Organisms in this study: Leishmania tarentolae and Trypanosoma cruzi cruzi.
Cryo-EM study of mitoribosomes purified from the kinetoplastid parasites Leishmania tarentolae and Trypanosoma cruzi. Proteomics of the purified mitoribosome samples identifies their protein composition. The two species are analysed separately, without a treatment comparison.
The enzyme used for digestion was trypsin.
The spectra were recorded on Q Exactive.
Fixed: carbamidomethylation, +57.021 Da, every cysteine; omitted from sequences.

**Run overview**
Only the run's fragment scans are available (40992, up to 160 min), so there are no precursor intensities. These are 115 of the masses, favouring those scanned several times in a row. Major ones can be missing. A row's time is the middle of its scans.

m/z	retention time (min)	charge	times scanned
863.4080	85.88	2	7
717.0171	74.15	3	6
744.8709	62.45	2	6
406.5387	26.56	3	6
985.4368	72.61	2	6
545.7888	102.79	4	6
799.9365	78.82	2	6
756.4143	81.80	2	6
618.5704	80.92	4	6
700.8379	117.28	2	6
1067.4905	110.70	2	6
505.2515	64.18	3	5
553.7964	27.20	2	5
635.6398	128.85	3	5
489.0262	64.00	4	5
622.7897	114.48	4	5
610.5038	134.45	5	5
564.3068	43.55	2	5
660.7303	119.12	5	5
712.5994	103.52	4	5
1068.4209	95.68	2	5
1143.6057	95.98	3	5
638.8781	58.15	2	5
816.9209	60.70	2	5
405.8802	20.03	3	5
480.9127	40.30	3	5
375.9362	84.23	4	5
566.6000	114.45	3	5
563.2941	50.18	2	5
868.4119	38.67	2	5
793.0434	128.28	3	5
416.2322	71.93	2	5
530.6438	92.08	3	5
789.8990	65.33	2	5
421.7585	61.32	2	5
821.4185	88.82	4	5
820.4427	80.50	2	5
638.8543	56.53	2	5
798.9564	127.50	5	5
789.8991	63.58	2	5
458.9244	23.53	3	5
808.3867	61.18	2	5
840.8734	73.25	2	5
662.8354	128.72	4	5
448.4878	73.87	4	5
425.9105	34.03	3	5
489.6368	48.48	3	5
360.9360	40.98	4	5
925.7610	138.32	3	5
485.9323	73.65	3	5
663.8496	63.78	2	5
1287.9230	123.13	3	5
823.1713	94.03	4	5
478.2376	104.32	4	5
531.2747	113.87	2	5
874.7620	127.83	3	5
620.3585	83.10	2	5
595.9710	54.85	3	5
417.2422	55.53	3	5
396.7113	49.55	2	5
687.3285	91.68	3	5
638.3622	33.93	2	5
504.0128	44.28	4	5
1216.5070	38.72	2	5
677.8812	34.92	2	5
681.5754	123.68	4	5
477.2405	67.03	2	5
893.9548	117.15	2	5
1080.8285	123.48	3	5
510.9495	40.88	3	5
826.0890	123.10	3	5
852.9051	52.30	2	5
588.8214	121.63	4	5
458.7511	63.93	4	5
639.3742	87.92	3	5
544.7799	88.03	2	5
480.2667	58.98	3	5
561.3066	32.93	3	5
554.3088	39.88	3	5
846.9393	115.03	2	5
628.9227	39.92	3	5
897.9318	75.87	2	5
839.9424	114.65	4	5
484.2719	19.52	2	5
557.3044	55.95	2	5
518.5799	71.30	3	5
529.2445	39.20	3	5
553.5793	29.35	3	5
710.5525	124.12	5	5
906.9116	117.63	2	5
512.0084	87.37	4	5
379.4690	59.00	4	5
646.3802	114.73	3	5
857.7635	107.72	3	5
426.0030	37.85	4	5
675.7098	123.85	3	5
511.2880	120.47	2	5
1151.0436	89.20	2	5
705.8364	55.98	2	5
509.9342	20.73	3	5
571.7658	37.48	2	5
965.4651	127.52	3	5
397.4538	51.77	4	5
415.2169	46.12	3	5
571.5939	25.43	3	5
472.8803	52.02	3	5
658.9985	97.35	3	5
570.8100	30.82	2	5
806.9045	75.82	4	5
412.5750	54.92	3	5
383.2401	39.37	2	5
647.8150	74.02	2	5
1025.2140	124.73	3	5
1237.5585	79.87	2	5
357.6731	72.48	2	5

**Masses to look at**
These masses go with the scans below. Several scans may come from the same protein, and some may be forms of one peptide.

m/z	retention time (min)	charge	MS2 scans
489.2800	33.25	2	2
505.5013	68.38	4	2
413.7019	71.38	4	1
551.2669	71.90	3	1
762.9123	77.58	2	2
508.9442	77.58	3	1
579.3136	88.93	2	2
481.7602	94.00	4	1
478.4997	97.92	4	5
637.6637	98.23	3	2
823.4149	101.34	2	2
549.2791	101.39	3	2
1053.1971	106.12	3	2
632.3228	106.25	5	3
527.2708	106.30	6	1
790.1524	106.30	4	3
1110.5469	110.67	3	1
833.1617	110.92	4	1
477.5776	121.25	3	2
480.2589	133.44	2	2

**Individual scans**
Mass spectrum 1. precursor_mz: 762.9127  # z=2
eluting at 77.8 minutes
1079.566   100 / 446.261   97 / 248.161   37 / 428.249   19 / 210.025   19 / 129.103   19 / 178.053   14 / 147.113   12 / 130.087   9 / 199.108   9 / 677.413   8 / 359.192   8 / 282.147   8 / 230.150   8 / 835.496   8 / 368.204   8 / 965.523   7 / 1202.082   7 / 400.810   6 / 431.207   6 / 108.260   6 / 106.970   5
Peak labels: 129.103 y1-H2O; 130.087 y1-NH3; 147.113 y1; 199.108 PT internal; 230.150 y2-H2O; 248.161 y2; 368.204 b3; 428.249 y4-H2O; 446.261 y4; 677.413 b6; 1079.566 b9
Top candidate: NPRPLVWTDPTTK
Match probability: 90%
Runners-up: n/a
Protein: 50s ribosomal protein L13-like protein (LtaPh_3436000, A0A640KTI1)

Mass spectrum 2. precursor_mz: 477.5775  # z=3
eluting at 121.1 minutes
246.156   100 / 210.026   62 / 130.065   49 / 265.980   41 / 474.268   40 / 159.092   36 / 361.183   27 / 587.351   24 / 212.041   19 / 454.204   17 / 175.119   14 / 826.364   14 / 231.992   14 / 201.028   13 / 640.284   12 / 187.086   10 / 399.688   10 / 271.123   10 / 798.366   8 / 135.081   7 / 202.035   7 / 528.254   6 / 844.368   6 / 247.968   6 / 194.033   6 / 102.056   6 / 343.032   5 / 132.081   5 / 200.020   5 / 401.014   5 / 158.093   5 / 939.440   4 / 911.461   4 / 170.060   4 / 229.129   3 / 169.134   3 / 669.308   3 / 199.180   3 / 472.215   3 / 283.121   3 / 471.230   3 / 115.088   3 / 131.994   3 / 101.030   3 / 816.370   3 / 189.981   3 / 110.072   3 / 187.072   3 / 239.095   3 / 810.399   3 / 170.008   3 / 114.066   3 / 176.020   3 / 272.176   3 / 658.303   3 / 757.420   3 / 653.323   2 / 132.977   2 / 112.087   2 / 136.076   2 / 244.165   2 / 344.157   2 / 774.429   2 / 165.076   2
Peak labels: 102.056 a1; 112.087 immonium R-NH3; 158.093 y1-NH3; 159.092 immonium W; 175.119 y1; 187.072 b2; 229.129 y2-NH3; 246.156 y2; 344.157 y3-NH3; 361.183 y3; 454.204 b4-H2O; 472.215 b4; 474.268 y4; 587.351 y5; 640.284 b5-H2O; 826.364 b6-H2O; 844.368 b6; 939.440 b7-H2O
Top candidate: EGERWWLLDAR
Match probability: 99%
Runners-up: n/a
Protein: 50s ribosomal protein L13-like protein (LtaPh_3436000, A0A640KTI1)

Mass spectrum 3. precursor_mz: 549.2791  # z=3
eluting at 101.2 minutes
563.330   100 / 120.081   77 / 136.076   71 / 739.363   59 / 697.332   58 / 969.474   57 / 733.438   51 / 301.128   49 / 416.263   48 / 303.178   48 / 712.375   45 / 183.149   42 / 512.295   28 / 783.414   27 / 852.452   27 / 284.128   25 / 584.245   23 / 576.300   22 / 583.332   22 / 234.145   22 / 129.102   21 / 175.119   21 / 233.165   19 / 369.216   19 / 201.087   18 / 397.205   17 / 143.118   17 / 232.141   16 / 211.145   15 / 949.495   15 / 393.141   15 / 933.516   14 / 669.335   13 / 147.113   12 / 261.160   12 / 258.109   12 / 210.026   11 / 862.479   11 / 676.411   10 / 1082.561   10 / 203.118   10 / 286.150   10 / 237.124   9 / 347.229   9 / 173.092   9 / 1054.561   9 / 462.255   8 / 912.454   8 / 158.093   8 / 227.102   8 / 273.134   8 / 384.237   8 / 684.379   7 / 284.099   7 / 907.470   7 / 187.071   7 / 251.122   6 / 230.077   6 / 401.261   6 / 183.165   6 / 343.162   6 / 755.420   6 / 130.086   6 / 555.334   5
Peak labels: 129.102 y1-H2O; 130.086 y1-NH3; 136.076 immonium Y; 147.113 y1; 234.145 y2; 273.134 a2; 301.128 b2; 343.162 NDL internal; 347.229 y3; 393.141 YND internal; 397.205 PEGL internal; 462.255 y4; 576.300 y5; 584.245 b5; 669.335 a6; 697.332 b6; 739.363 y6; 852.452 y7; 907.470 b8; 949.495 y8
Top candidate: YHPEGLPLYNDLSK
Match probability: 99%
Runners-up: n/a
Protein: 50s ribosomal protein L13-like protein (LtaPh_3436000, A0A640KTI1)
Probably mixed in: RLNQAEAEGIFLAGR (3+, m/z 548.97): 175.119 y1; 232.141 y2; 303.178 y3; 384.237 b3; 416.263 y4; 512.295 b4; 563.330 y5; 583.332 b5; 676.411 y6; 712.375 b6; 733.438 y7; 783.414 b7; 862.479 y8; 912.454 b8; 933.516 y9; 969.474 b9; 1082.561 b10

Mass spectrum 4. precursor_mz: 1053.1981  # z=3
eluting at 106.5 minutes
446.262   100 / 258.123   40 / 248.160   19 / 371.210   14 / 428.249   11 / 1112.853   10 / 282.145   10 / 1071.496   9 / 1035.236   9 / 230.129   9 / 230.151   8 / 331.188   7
Peak labels: 230.129 a2; 230.151 y2-H2O; 248.160 y2; 258.123 b2; 371.210 b3; 428.249 y4-H2O; 446.262 y4; 1071.496 b9
Top candidate: AWLYEDGVHPHAEKNPRPLVWTDPTTK
Match probability: 60%
Runners-up: n/a
Protein: 50s ribosomal protein L13-like protein (LtaPh_3436000, A0A640KTI1), if the peptide is right

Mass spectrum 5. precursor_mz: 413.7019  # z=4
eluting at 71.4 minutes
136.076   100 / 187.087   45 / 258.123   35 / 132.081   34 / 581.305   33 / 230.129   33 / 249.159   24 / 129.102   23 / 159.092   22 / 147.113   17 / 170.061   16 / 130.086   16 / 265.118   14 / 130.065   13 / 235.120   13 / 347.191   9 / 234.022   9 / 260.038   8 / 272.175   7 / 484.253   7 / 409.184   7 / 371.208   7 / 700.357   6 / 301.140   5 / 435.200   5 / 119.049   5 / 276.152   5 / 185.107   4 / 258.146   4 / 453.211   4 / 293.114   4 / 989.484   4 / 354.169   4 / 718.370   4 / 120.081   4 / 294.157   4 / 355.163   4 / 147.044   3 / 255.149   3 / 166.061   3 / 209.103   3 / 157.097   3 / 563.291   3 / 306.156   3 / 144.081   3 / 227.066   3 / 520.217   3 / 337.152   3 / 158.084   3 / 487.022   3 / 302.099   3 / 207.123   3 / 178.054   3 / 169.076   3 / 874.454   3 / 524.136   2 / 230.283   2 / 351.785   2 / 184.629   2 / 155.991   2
Peak labels: 129.102 y1-H2O; 130.086 y1-NH3; 136.076 immonium Y; 147.113 y1; 157.097 GV internal; 159.092 immonium W; 207.123 HP-CO internal; 209.103 HA internal; 230.129 a2; 235.120 HP internal; 258.123 b2; 258.146 y2-H2O; 265.118 YE-CO internal; 276.152 y2; 293.114 YE internal; 294.157 GVH internal; 302.099 EDG internal; 306.156 PHA internal; 347.191 y3; 371.208 b3; 409.184 DGVH internal; 435.200 PHAE internal; 484.253 y4; 563.291 y5-H2O; 581.305 y5; 700.357 y6-H2O; 718.370 y6; 874.454 y8; 989.484 y9
Top candidate: AWLYEDGVHPHAEK
Match probability: 99%
Runners-up: n/a
Protein: 50s ribosomal protein L13-like protein (LtaPh_3436000, A0A640KTI1)

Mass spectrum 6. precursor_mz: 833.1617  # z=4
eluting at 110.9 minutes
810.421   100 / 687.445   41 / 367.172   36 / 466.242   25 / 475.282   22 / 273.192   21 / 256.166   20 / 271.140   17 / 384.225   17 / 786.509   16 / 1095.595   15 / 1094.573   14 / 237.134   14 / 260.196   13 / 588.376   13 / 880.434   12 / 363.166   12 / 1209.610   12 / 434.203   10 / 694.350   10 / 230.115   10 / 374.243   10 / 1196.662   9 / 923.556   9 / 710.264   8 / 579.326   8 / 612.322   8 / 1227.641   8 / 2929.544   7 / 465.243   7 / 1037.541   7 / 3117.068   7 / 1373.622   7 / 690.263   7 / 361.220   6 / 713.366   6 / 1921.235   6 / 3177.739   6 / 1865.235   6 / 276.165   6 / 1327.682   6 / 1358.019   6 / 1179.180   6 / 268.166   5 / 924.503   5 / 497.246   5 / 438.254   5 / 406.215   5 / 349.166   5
Peak labels: 256.166 b3; 260.196 y2; 271.140 AAQ internal; 363.166 AQY internal; 374.243 y3; 384.225 b4; 434.203 AAQY internal; 475.282 y4; 588.376 y5; 687.445 y6; 786.509 y7; 923.556 y8; 1095.595 y10; 1196.662 y11; 1327.682 y12
Top candidate: IAAQYMTGQHRPDFTPGMMTGDHVVITNIK
Match probability: 90%
Runners-up: n/a
Protein: 50s ribosomal protein L13-like protein (LtaPh_3436000, A0A640KTI1)
Probably mixed in: TQHVLDWMNYDGNLPTHNSVR (3+, m/z 833.06): 230.115 b2; 361.220 y3; 367.172 b3; 466.242 b4; 579.326 b5; 612.322 y5; 694.350 b6; 713.366 y6; 810.421 y7; 880.434 b7; 1094.573 y10

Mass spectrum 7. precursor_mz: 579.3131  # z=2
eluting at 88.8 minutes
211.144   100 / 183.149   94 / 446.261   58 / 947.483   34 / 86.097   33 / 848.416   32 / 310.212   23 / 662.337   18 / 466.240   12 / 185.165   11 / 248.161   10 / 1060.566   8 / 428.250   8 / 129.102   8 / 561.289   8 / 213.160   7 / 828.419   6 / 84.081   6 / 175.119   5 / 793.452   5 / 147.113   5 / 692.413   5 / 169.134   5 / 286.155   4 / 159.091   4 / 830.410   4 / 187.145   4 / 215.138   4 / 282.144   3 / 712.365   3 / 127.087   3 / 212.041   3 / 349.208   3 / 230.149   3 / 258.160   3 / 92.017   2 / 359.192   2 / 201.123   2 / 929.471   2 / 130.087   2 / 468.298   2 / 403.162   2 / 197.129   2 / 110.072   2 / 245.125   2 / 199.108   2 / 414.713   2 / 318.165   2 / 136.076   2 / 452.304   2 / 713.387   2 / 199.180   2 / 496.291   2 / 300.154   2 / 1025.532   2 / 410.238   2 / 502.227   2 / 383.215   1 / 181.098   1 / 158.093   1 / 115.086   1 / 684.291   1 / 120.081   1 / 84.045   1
Relative to scan 1, this peptide measures about 367.20 Da lighter. Shared peaks include that scan's y1, y2 and y4. Shifted by that mass: that scan's b6 to 310.212 (b3 here), b9 to 712.365 (b6 here).
Peak labels: 84.081 immonium K-NH3; 86.097 immonium L/I; 129.102 y1-H2O; 130.087 y1-NH3; 147.113 y1; 159.091 immonium W; 181.098 PT-H2O internal; 183.149 a2; 185.165 LV-CO internal; 199.108 PT internal; 211.144 b2; 213.160 LV internal; 230.149 y2-H2O; 248.161 y2; 258.160 VW-CO internal; 282.144 PTT-H2O internal; 286.155 VW internal; 300.154 PTT internal; 310.212 b3; 349.208 y3; 403.162 WTD internal; 428.250 y4-H2O; 446.261 y4; 468.298 a4; 496.291 b4; 502.227 VWTD internal; 561.289 y5; 662.337 y6; 712.365 b6; 830.410 y7-H2O; 848.416 y7; 929.471 y8-H2O; 947.483 y8; 1060.566 y9
Top candidate: PLVWTDPTTK
Match probability: 99%
Runners-up: n/a
Protein: 50s ribosomal protein L13-like protein (LtaPh_3436000, A0A640KTI1)

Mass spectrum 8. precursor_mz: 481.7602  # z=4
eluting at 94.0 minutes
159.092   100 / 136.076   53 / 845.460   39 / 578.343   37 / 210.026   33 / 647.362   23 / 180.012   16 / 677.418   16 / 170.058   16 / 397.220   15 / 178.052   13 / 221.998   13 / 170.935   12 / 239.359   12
Against scan 1, this peptide measures about 399.20 Da heavier. Shared peaks include that scan's b6. Shifted by that mass: that scan's y2 to 647.362 (y5 here), y4 to 845.460 (y7 here).
Peak labels: 159.092 immonium W; 578.343 b5; 647.362 y5; 677.418 b6; 845.460 y7
Top candidate: NPRPLVWTDPTTKGWR
Match probability: 90%
Runners-up: n/a
Protein: 50s ribosomal protein L13-like protein (LtaPh_3436000, A0A640KTI1)

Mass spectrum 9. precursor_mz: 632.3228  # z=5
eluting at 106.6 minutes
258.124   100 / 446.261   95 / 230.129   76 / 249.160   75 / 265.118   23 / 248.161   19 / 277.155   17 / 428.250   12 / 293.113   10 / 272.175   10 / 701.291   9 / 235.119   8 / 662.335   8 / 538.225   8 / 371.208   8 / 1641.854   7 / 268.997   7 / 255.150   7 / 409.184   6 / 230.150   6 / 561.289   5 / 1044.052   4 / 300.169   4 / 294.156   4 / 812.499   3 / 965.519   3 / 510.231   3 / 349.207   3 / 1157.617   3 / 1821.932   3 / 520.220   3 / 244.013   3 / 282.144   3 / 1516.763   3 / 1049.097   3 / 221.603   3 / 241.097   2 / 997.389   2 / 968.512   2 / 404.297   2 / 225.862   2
Compared with scan 7, this peptide measures about 1999.97 Da heavier. The peaks in common include scan 7's y2, y3, y4, y5 and y6.
Peak labels: 230.129 a2; 230.150 y2-H2O; 235.119 HP internal; 248.161 y2; 249.160 LY-CO internal; 258.124 b2; 265.118 YE-CO internal; 272.175 WL-CO internal; 277.155 LY internal; 293.113 YE internal; 294.156 GVH internal; 300.169 WL internal; 349.207 y3; 371.208 b3; 409.184 DGVH internal; 428.250 y4-H2O; 446.261 y4; 561.289 y5; 662.335 y6; 1044.052 y18++; 1157.617 y10
Top candidate: AWLYEDGVHPHAEKNPRPLVWTDPTTK
Match probability: 90%
Runners-up: n/a
Protein: 50s ribosomal protein L13-like protein (LtaPh_3436000, A0A640KTI1)

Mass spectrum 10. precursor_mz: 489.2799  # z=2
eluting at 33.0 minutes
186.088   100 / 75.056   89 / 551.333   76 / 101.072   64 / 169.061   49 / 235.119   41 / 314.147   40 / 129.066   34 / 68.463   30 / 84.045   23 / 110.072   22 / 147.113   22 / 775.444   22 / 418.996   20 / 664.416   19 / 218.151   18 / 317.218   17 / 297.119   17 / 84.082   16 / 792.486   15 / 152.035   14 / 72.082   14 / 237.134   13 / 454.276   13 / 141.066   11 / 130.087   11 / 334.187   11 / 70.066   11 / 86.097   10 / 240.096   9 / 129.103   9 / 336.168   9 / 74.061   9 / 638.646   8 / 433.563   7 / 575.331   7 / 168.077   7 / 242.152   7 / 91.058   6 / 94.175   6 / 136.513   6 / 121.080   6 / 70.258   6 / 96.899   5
Peak labels: 70.066 immonium P; 72.082 immonium V; 84.045 immonium Q-NH3; 84.082 immonium K-NH3; 86.097 immonium L/I; 101.072 immonium Q; 110.072 immonium H; 129.103 y1-H2O; 130.087 y1-NH3; 147.113 y1; 168.077 b2-H2O; 169.061 b2-NH3; 186.088 b2; 218.151 y2; 235.119 PH internal; 237.134 HV internal; 242.152 QL internal; 297.119 b3-NH3; 314.147 b3; 317.218 y3; 334.187 PHV internal; 454.276 y4; 551.333 y5; 664.416 y6; 775.444 y7-NH3
Top candidate: GQQLPHVAK
Match probability: 99%
Runners-up: n/a
Protein: 50s ribosomal protein L13-like protein (LtaPh_3436000, A0A640KTI1)

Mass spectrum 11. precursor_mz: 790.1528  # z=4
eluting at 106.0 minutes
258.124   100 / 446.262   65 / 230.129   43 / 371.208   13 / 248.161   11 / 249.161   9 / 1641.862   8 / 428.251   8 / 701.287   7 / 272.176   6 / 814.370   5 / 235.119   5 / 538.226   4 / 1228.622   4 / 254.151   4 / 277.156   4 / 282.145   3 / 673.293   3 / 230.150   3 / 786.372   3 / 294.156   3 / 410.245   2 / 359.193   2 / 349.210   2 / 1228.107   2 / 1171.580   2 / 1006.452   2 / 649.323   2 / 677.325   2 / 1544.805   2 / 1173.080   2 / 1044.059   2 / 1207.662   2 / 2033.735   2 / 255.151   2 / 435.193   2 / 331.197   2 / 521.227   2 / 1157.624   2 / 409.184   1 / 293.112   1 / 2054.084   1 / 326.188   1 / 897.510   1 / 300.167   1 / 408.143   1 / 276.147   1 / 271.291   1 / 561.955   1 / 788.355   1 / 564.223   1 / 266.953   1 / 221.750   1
The same neutral mass as scan 9, in a different charge state. Shared peaks include scan 9's b2, b3, y2, y3, y4, y10 and y18++.
Peak labels: 230.129 a2; 230.150 y2-H2O; 235.119 HP internal; 248.161 y2; 249.161 LY-CO internal; 258.124 b2; 277.156 LY internal; 293.112 YE internal; 294.156 GVH internal; 331.197 y3-H2O; 349.210 y3; 371.208 b3; 408.143 YED internal; 409.184 DGVH internal; 428.251 y4-H2O; 446.262 y4; 521.227 LYED internal; 1044.059 y18++; 1157.624 y10
Top candidate: AWLYEDGVHPHAEKNPRPLVWTDPTTK
Match probability: 90%
Runners-up: n/a
Protein: 50s ribosomal protein L13-like protein (LtaPh_3436000, A0A640KTI1)

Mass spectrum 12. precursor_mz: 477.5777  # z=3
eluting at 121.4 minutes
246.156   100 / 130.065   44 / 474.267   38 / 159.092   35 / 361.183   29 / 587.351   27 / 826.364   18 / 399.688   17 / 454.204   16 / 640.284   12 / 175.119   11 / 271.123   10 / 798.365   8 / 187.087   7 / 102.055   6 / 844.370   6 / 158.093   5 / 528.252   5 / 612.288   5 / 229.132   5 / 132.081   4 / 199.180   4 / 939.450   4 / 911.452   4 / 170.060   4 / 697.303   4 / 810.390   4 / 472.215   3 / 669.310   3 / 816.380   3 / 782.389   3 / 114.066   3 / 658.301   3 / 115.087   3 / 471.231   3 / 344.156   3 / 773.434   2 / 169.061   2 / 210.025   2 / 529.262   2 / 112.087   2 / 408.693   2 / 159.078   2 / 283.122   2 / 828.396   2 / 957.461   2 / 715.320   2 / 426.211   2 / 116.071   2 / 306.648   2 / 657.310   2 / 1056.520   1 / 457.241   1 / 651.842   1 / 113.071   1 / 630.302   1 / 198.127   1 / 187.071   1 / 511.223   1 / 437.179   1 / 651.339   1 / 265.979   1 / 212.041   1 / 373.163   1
The same precursor as scan 2 and at about the same time. Recurring here: that scan's b2, b4, b6, y1, y2, y3, y4 and y5.
Peak labels: 102.055 a1; 112.087 immonium R-NH3; 158.093 y1-NH3; 159.078 a2; 159.092 immonium W; 169.061 b2-H2O; 175.119 y1; 187.071 b2; 229.132 y2-NH3; 246.156 y2; 344.156 y3-NH3; 361.183 y3; 373.163 WW internal; 454.204 b4-H2O; 457.241 y4-NH3; 472.215 b4; 474.267 y4; 587.351 y5; 640.284 b5-H2O; 651.339 y10++; 651.842 y10++ 13C; 773.434 y6; 816.380 a6; 826.364 b6-H2O; 844.370 b6; 939.450 b7-H2O; 957.461 b7
Top candidate: EGERWWLLDAR
Match probability: 99%
Runners-up: n/a
Protein: 50s ribosomal protein L13-like protein (LtaPh_3436000, A0A640KTI1)

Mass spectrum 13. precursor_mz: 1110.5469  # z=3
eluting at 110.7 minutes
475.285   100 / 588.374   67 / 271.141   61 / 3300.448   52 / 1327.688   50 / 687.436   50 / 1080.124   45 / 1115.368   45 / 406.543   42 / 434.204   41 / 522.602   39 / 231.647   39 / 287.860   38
The same neutral mass as scan 6, in a different charge state and at about the same time. Shared peaks include scan 6's y4, y5, y6 and y12.
Peak labels: 271.141 AAQ internal; 434.204 AAQY internal; 475.285 y4; 588.374 y5; 687.436 y6; 1327.688 y12
Top candidate: IAAQYMTGQHRPDFTPGMMTGDHVVITNIK
Match probability: 60%
Runners-up: n/a
Protein: 50s ribosomal protein L13-like protein (LtaPh_3436000, A0A640KTI1), if the peptide is right

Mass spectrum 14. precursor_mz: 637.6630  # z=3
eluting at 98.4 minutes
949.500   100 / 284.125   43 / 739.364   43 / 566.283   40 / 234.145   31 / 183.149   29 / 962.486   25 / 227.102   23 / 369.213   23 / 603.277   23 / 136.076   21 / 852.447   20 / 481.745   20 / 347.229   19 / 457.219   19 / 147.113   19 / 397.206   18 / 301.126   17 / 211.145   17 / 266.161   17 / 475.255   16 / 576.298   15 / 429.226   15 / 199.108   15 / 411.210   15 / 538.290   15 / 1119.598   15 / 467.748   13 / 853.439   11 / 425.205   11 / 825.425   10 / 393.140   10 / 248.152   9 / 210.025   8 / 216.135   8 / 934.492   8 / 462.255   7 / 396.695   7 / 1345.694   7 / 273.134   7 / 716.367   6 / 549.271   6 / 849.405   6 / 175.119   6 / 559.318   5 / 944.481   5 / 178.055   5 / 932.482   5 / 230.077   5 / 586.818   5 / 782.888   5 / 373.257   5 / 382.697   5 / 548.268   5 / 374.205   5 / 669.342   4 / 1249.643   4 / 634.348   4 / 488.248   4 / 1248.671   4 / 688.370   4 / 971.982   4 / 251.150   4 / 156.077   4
Against scan 3, this peptide measures about 265.15 Da heavier. The peaks in common include scan 3's y1, y2, y3, y4, y5, y6, y7 and y8. Shifted by that mass: scan 3's b2 to 566.283 (b4 here), b5 to 849.405 (b7 here), b6 to 962.486 (b8 here).
Peak labels: 136.076 immonium Y; 147.113 y1; 183.149 LP-CO internal; 199.108 PE-CO internal; 211.145 LP internal; 216.135 y2-H2O; 227.102 PE internal; 230.077 ND internal; 234.145 y2; 248.152 b2-H2O; 266.161 b2; 284.125 PEG internal; 347.229 y3; 374.205 PLY internal; 393.140 YND internal; 396.695 b6++; 397.206 PEGL internal; 411.210 b3-H2O; 425.205 b7++; 429.226 b3; 462.255 y4; 475.255 y8++; 481.745 b8++; 488.248 PLYN internal; 538.290 a4; 548.268 b4-H2O; 566.283 b4; 576.298 y5; 586.818 b10++; 603.277 PLYND internal; 716.367 b12-H2O++; 739.364 y6; 782.888 b13++; 849.405 b7; 852.447 y7; 932.482 y8-NH3; 934.492 a8; 944.481 b8-H2O; 949.500 y8; 962.486 b8; 1119.598 y10; 1345.694 y12
Top candidate: HKYHPEGLPLYNDLSK
Match probability: 99%
Runners-up: n/a
Protein: 50s ribosomal protein L13-like protein (LtaPh_3436000, A0A640KTI1)

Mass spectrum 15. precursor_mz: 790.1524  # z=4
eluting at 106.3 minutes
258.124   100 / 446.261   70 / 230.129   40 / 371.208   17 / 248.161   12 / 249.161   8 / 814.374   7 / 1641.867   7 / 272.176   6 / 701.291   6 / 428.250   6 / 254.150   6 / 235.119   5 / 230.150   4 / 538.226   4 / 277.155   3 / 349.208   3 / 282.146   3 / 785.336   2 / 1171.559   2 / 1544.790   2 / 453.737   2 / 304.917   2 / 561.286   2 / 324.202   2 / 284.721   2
The same precursor as scan 11 and at about the same time. Recurring here: that scan's b2, b3, y2, y3 and y4.
Peak labels: 230.129 a2; 230.150 y2-H2O; 235.119 HP internal; 248.161 y2; 249.161 LY-CO internal; 258.124 b2; 277.155 LY internal; 349.208 y3; 371.208 b3; 428.250 y4-H2O; 446.261 y4; 561.286 y5
Top candidate: AWLYEDGVHPHAEKNPRPLVWTDPTTK
Match probability: 60%
Runners-up: n/a
Protein: 50s ribosomal protein L13-like protein (LtaPh_3436000, A0A640KTI1), if the peptide is right

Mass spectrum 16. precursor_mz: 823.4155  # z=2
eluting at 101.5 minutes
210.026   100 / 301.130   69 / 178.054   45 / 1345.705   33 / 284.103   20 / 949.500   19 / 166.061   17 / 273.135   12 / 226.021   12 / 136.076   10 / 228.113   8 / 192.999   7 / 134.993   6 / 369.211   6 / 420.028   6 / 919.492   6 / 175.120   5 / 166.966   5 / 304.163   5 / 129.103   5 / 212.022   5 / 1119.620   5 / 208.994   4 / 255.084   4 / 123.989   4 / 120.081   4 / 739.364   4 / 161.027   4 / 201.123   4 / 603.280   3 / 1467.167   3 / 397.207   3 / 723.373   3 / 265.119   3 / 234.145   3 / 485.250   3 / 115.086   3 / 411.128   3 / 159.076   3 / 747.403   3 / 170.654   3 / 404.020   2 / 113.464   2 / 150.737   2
The same neutral mass as scan 3, at another charge and at about the same time. Shared peaks include scan 3's b2, y2, y6 and y8.
Peak labels: 129.103 y1-H2O; 136.076 immonium Y; 234.145 y2; 273.135 a2; 301.130 b2; 397.207 PEGL internal; 603.280 PLYND internal; 739.364 y6; 949.500 y8; 1345.705 y12
Top candidate: YHPEGLPLYNDLSK
Match probability: 90%
Runners-up: n/a
Protein: 50s ribosomal protein L13-like protein (LtaPh_3436000, A0A640KTI1)

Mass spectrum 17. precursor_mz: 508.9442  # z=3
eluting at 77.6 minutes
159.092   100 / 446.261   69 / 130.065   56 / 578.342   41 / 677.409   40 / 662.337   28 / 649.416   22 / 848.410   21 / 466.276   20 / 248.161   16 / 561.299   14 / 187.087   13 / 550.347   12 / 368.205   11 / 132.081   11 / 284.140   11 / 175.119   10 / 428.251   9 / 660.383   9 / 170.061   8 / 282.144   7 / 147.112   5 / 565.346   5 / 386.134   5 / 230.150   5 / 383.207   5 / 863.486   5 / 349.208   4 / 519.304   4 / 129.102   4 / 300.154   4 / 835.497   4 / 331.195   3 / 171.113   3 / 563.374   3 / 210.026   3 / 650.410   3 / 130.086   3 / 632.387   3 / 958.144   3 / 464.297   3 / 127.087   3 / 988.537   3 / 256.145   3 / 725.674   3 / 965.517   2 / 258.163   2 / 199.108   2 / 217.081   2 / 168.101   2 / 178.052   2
Same neutral mass as scan 1, in a different charge state and at about the same time. The peaks in common include that scan's b3, b6, y1, y2 and y4.
Peak labels: 129.102 y1-H2O; 130.086 y1-NH3; 147.112 y1; 159.092 immonium W; 171.113 PT-CO internal; 199.108 PT internal; 217.081 TD internal; 230.150 y2-H2O; 248.161 y2; 282.144 PTT-H2O internal; 300.154 PTT internal; 331.195 y3-H2O; 349.208 y3; 368.205 b3; 428.251 y4-H2O; 446.261 y4; 464.297 PRPL internal; 550.347 a5; 578.342 b5; 649.416 a6; 660.383 b6-NH3; 662.337 y6; 677.409 b6; 835.497 a7; 848.410 y7; 863.486 b7
Top candidate: NPRPLVWTDPTTK
Match probability: 99%
Runners-up: n/a
Protein: 50s ribosomal protein L13-like protein (LtaPh_3436000, A0A640KTI1)

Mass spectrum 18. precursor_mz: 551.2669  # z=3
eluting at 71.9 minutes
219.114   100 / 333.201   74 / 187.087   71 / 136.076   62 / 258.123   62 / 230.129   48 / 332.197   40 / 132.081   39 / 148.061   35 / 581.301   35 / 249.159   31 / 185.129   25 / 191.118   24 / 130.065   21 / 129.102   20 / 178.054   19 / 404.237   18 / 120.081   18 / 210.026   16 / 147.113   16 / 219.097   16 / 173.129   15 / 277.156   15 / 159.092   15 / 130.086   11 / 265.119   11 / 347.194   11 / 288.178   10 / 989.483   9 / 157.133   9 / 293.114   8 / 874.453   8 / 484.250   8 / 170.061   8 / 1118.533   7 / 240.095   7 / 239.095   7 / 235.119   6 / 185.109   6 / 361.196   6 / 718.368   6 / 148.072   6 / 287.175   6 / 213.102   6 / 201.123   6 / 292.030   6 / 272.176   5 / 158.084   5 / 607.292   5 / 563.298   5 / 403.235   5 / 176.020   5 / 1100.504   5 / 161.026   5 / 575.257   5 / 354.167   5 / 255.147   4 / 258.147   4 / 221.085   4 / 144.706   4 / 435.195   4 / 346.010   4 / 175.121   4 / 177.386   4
The same neutral mass as scan 5, in a different charge state. The peaks in common include scan 5's b2, y1, y3, y4, y5, y6, y8 and y9.
Peak labels: 129.102 y1-H2O; 130.086 y1-NH3; 136.076 immonium Y; 147.113 y1; 159.092 immonium W; 230.129 a2; 258.123 b2; 258.147 y2-H2O; 347.194 y3; 484.250 y4; 563.298 y5-H2O; 581.301 y5; 718.368 y6; 874.453 y8; 989.483 y9; 1100.504 y10-H2O; 1118.533 y10
Top candidate: AWLYEDGVHPHAEK
Match probability: 99%
Runners-up: n/a
Protein: 50s ribosomal protein L13-like protein (LtaPh_3436000, A0A640KTI1)

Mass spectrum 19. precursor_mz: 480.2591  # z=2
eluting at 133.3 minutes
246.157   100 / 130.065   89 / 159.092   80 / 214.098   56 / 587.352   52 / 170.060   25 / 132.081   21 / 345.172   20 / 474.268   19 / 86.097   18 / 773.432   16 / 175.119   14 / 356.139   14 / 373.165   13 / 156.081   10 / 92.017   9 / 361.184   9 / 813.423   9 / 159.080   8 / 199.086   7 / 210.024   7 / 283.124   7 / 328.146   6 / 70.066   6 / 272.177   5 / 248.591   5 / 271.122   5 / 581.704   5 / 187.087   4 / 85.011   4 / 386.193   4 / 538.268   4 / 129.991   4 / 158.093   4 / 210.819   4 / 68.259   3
Relative to scan 2, the neutral mass is about 471.21 Da lighter. The peaks in common include that scan's y1, y2, y3, y4 and y5. Shifted by that mass: scan 2's b6 to 373.165 (b2 here).
Peak labels: 86.097 immonium L/I; 158.093 y1-NH3; 159.092 immonium W; 175.119 y1; 246.157 y2; 345.172 a2; 361.184 y3; 373.165 b2; 474.268 y4; 587.352 y5; 773.432 y6
Top candidate: WWLLDAR
Match probability: 99%
Runners-up: n/a
Protein: 50s ribosomal protein L13-like protein (LtaPh_3436000, A0A640KTI1)

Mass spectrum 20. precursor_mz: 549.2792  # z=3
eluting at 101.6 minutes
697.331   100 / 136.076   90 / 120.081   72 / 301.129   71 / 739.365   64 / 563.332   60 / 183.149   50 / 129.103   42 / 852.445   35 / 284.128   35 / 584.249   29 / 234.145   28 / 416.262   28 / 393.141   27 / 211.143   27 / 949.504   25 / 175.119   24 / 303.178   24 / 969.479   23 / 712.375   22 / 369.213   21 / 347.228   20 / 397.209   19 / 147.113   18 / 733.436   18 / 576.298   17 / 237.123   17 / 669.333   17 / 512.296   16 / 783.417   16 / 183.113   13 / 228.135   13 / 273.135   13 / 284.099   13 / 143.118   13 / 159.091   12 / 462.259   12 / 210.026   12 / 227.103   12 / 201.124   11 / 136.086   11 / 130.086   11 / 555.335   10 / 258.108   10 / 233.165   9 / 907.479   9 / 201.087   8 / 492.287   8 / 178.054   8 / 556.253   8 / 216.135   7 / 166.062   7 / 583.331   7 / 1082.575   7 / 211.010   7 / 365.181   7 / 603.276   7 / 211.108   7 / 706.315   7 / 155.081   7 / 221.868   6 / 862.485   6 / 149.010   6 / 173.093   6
The same precursor as scan 3 and at about the same time. Shared peaks include scan 3's y1, y2, y3, y4, y5, y6, y7 and y8.
Peak labels: 129.103 y1-H2O; 130.086 y1-NH3; 136.076 immonium Y; 147.113 y1; 183.113 LS-H2O internal; 183.149 LP-CO internal; 201.124 LS internal; 211.143 LP internal; 216.135 y2-H2O; 227.103 PE internal; 234.145 y2; 273.135 a2; 301.129 b2; 347.228 y3; 393.141 YND internal; 397.209 PEGL internal; 462.259 y4; 556.253 a5; 576.298 y5; 584.249 b5; 603.276 PLYND internal; 669.333 a6; 697.331 b6; 739.365 y6; 852.445 y7; 907.479 b8; 949.504 y8
Top candidate: YHPEGLPLYNDLSK
Match probability: 99%
Runners-up: n/a
Protein: 50s ribosomal protein L13-like protein (LtaPh_3436000, A0A640KTI1)
Probably mixed in: RLNQAEAEGIFLAGR (3+, m/z 548.97): 175.119 y1; 303.178 y3; 416.262 y4; 512.296 b4; 563.332 y5; 583.331 b5; 712.375 b6; 733.436 y7; 783.417 b7; 862.485 y8; 969.479 b9

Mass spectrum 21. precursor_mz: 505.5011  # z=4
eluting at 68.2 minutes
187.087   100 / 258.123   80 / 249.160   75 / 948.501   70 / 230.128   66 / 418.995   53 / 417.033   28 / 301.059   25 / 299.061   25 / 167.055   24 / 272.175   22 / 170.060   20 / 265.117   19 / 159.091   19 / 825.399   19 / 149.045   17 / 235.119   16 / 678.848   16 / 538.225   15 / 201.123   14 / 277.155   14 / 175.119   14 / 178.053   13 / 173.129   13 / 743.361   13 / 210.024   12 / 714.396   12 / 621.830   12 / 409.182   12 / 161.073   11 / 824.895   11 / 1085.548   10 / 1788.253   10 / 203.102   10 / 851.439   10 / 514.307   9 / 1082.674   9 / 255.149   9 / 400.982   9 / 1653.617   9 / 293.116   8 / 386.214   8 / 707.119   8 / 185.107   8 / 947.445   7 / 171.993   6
Relative to scan 18, the neutral mass is about 367.20 Da heavier. Shared peaks include that scan's b2. Shifted by that mass: scan 18's y1 to 514.307 (y4 here), y3 to 714.396 (y6 here), y4 to 851.439 (y7 here), y5 to 948.501 (y8 here), y6 to 1085.548 (y9 here).
Peak labels: 159.091 immonium W; 175.119 y1; 230.128 a2; 255.149 y2-NH3; 258.123 b2; 272.175 y2; 386.214 y3; 409.182 DGVH internal; 514.307 y4; 678.848 y12++; 714.396 y6; 743.361 y13++; 824.895 y14++; 825.399 y14++ 13C; 851.439 y7; 948.501 y8; 1085.548 y9
Top candidate: AWLYEDGVHPHAEKNPR
Match probability: 99%
Runners-up: n/a
Protein: 50s ribosomal protein L13-like protein (LtaPh_3436000, A0A640KTI1)

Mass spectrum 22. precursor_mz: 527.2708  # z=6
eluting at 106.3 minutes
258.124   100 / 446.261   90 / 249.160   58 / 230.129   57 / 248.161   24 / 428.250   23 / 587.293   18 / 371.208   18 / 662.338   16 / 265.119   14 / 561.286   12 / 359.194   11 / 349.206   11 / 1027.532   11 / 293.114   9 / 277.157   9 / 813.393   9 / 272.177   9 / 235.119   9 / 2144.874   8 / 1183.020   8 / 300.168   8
Peak labels: 230.129 a2; 235.119 HP internal; 248.161 y2; 249.160 LY-CO internal; 258.124 b2; 265.119 YE-CO internal; 272.177 WL-CO internal; 277.157 LY internal; 293.114 YE internal; 300.168 WL internal; 349.206 y3; 371.208 b3; 428.250 y4-H2O; 446.261 y4; 561.286 y5; 662.338 y6
Top candidate: AWLYEDGVHPHAEKNPRPLVWTDPTTK via the M+1 peak
Match probability: 90%
Runners-up: n/a
Protein: 50s ribosomal protein L13-like protein (LtaPh_3436000, A0A640KTI1)

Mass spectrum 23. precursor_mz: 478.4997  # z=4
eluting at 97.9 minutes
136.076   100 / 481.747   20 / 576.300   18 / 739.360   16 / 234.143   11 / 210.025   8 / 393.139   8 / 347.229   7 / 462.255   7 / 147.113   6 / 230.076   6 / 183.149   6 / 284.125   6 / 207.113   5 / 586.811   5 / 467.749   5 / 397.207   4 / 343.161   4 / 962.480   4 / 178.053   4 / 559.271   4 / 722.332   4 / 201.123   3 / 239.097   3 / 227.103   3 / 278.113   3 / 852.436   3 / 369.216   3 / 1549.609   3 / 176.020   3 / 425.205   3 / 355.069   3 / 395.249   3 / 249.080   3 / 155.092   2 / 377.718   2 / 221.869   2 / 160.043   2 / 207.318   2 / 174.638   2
Same neutral mass as scan 14, at another charge. The peaks in common include that scan's b10++, y1, y2, y3, y4, y5, y6 and y7.
Peak labels: 136.076 immonium Y; 147.113 y1; 201.123 LS internal; 227.103 PE internal; 230.076 ND internal; 234.143 y2; 278.113 YN internal; 284.125 PEG internal; 343.161 NDL internal; 347.229 y3; 393.139 YND internal; 397.207 PEGL internal; 425.205 b7++; 462.255 y4; 481.747 b8++; 559.271 y5-NH3; 576.300 y5; 586.811 b10++; 722.332 y6-NH3; 739.360 y6; 852.436 y7; 962.480 b8
Top candidate: HKYHPEGLPLYNDLSK
Match probability: 99%
Runners-up: n/a
Protein: 50s ribosomal protein L13-like protein (LtaPh_3436000, A0A640KTI1)

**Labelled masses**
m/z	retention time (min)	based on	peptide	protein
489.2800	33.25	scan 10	GQQLPHVAK	50s ribosomal protein L13-like protein (A0A640KTI1)
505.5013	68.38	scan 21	AWLYEDGVHPHAEKNPR	50s ribosomal protein L13-like protein (A0A640KTI1)
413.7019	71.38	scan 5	AWLYEDGVHPHAEK	50s ribosomal protein L13-like protein (A0A640KTI1)
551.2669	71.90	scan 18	AWLYEDGVHPHAEK	50s ribosomal protein L13-like protein (A0A640KTI1)
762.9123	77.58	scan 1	NPRPLVWTDPTTK	50s ribosomal protein L13-like protein (A0A640KTI1)
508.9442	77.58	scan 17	NPRPLVWTDPTTK	50s ribosomal protein L13-like protein (A0A640KTI1)
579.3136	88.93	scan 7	PLVWTDPTTK	50s ribosomal protein L13-like protein (A0A640KTI1)
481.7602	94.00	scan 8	NPRPLVWTDPTTKGWR	50s ribosomal protein L13-like protein (A0A640KTI1)
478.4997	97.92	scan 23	HKYHPEGLPLYNDLSK	50s ribosomal protein L13-like protein (A0A640KTI1)
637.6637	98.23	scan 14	HKYHPEGLPLYNDLSK	50s ribosomal protein L13-like protein (A0A640KTI1)
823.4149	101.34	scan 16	YHPEGLPLYNDLSK	50s ribosomal protein L13-like protein (A0A640KTI1)
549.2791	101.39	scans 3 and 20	YHPEGLPLYNDLSK	50s ribosomal protein L13-like protein (A0A640KTI1)
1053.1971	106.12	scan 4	AWLYEDGVHPHAEKNPRPLVWTDPTTK (uncertain)	50s ribosomal protein L13-like protein (A0A640KTI1), if the peptide is right
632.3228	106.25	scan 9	AWLYEDGVHPHAEKNPRPLVWTDPTTK	50s ribosomal protein L13-like protein (A0A640KTI1)
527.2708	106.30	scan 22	AWLYEDGVHPHAEKNPRPLVWTDPTTK via the M+1 peak	50s ribosomal protein L13-like protein (A0A640KTI1)
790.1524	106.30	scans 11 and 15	AWLYEDGVHPHAEKNPRPLVWTDPTTK	50s ribosomal protein L13-like protein (A0A640KTI1)
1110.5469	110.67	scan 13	IAAQYMTGQHRPDFTPGMMTGDHVVITNIK (uncertain)	50s ribosomal protein L13-like protein (A0A640KTI1), if the peptide is right
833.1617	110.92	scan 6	IAAQYMTGQHRPDFTPGMMTGDHVVITNIK	50s ribosomal protein L13-like protein (A0A640KTI1)
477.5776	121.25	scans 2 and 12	EGERWWLLDAR	50s ribosomal protein L13-like protein (A0A640KTI1)
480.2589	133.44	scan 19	WWLLDAR	50s ribosomal protein L13-like protein (A0A640KTI1)

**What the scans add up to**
- Scans 1, 2, 3, 5, 6, 7, 8, 9, 10, 11, 12, 14, 16, 17, 18, 19, 20, 21, 22 and 23: 12 peptides of 50s ribosomal protein L13-like protein (LtaPh_3436000, A0A640KTI1). These scans cover residues 19-34, 40-89 and 156-185 of its 202 residues. Scans 4, 13 and 15 may belong here too.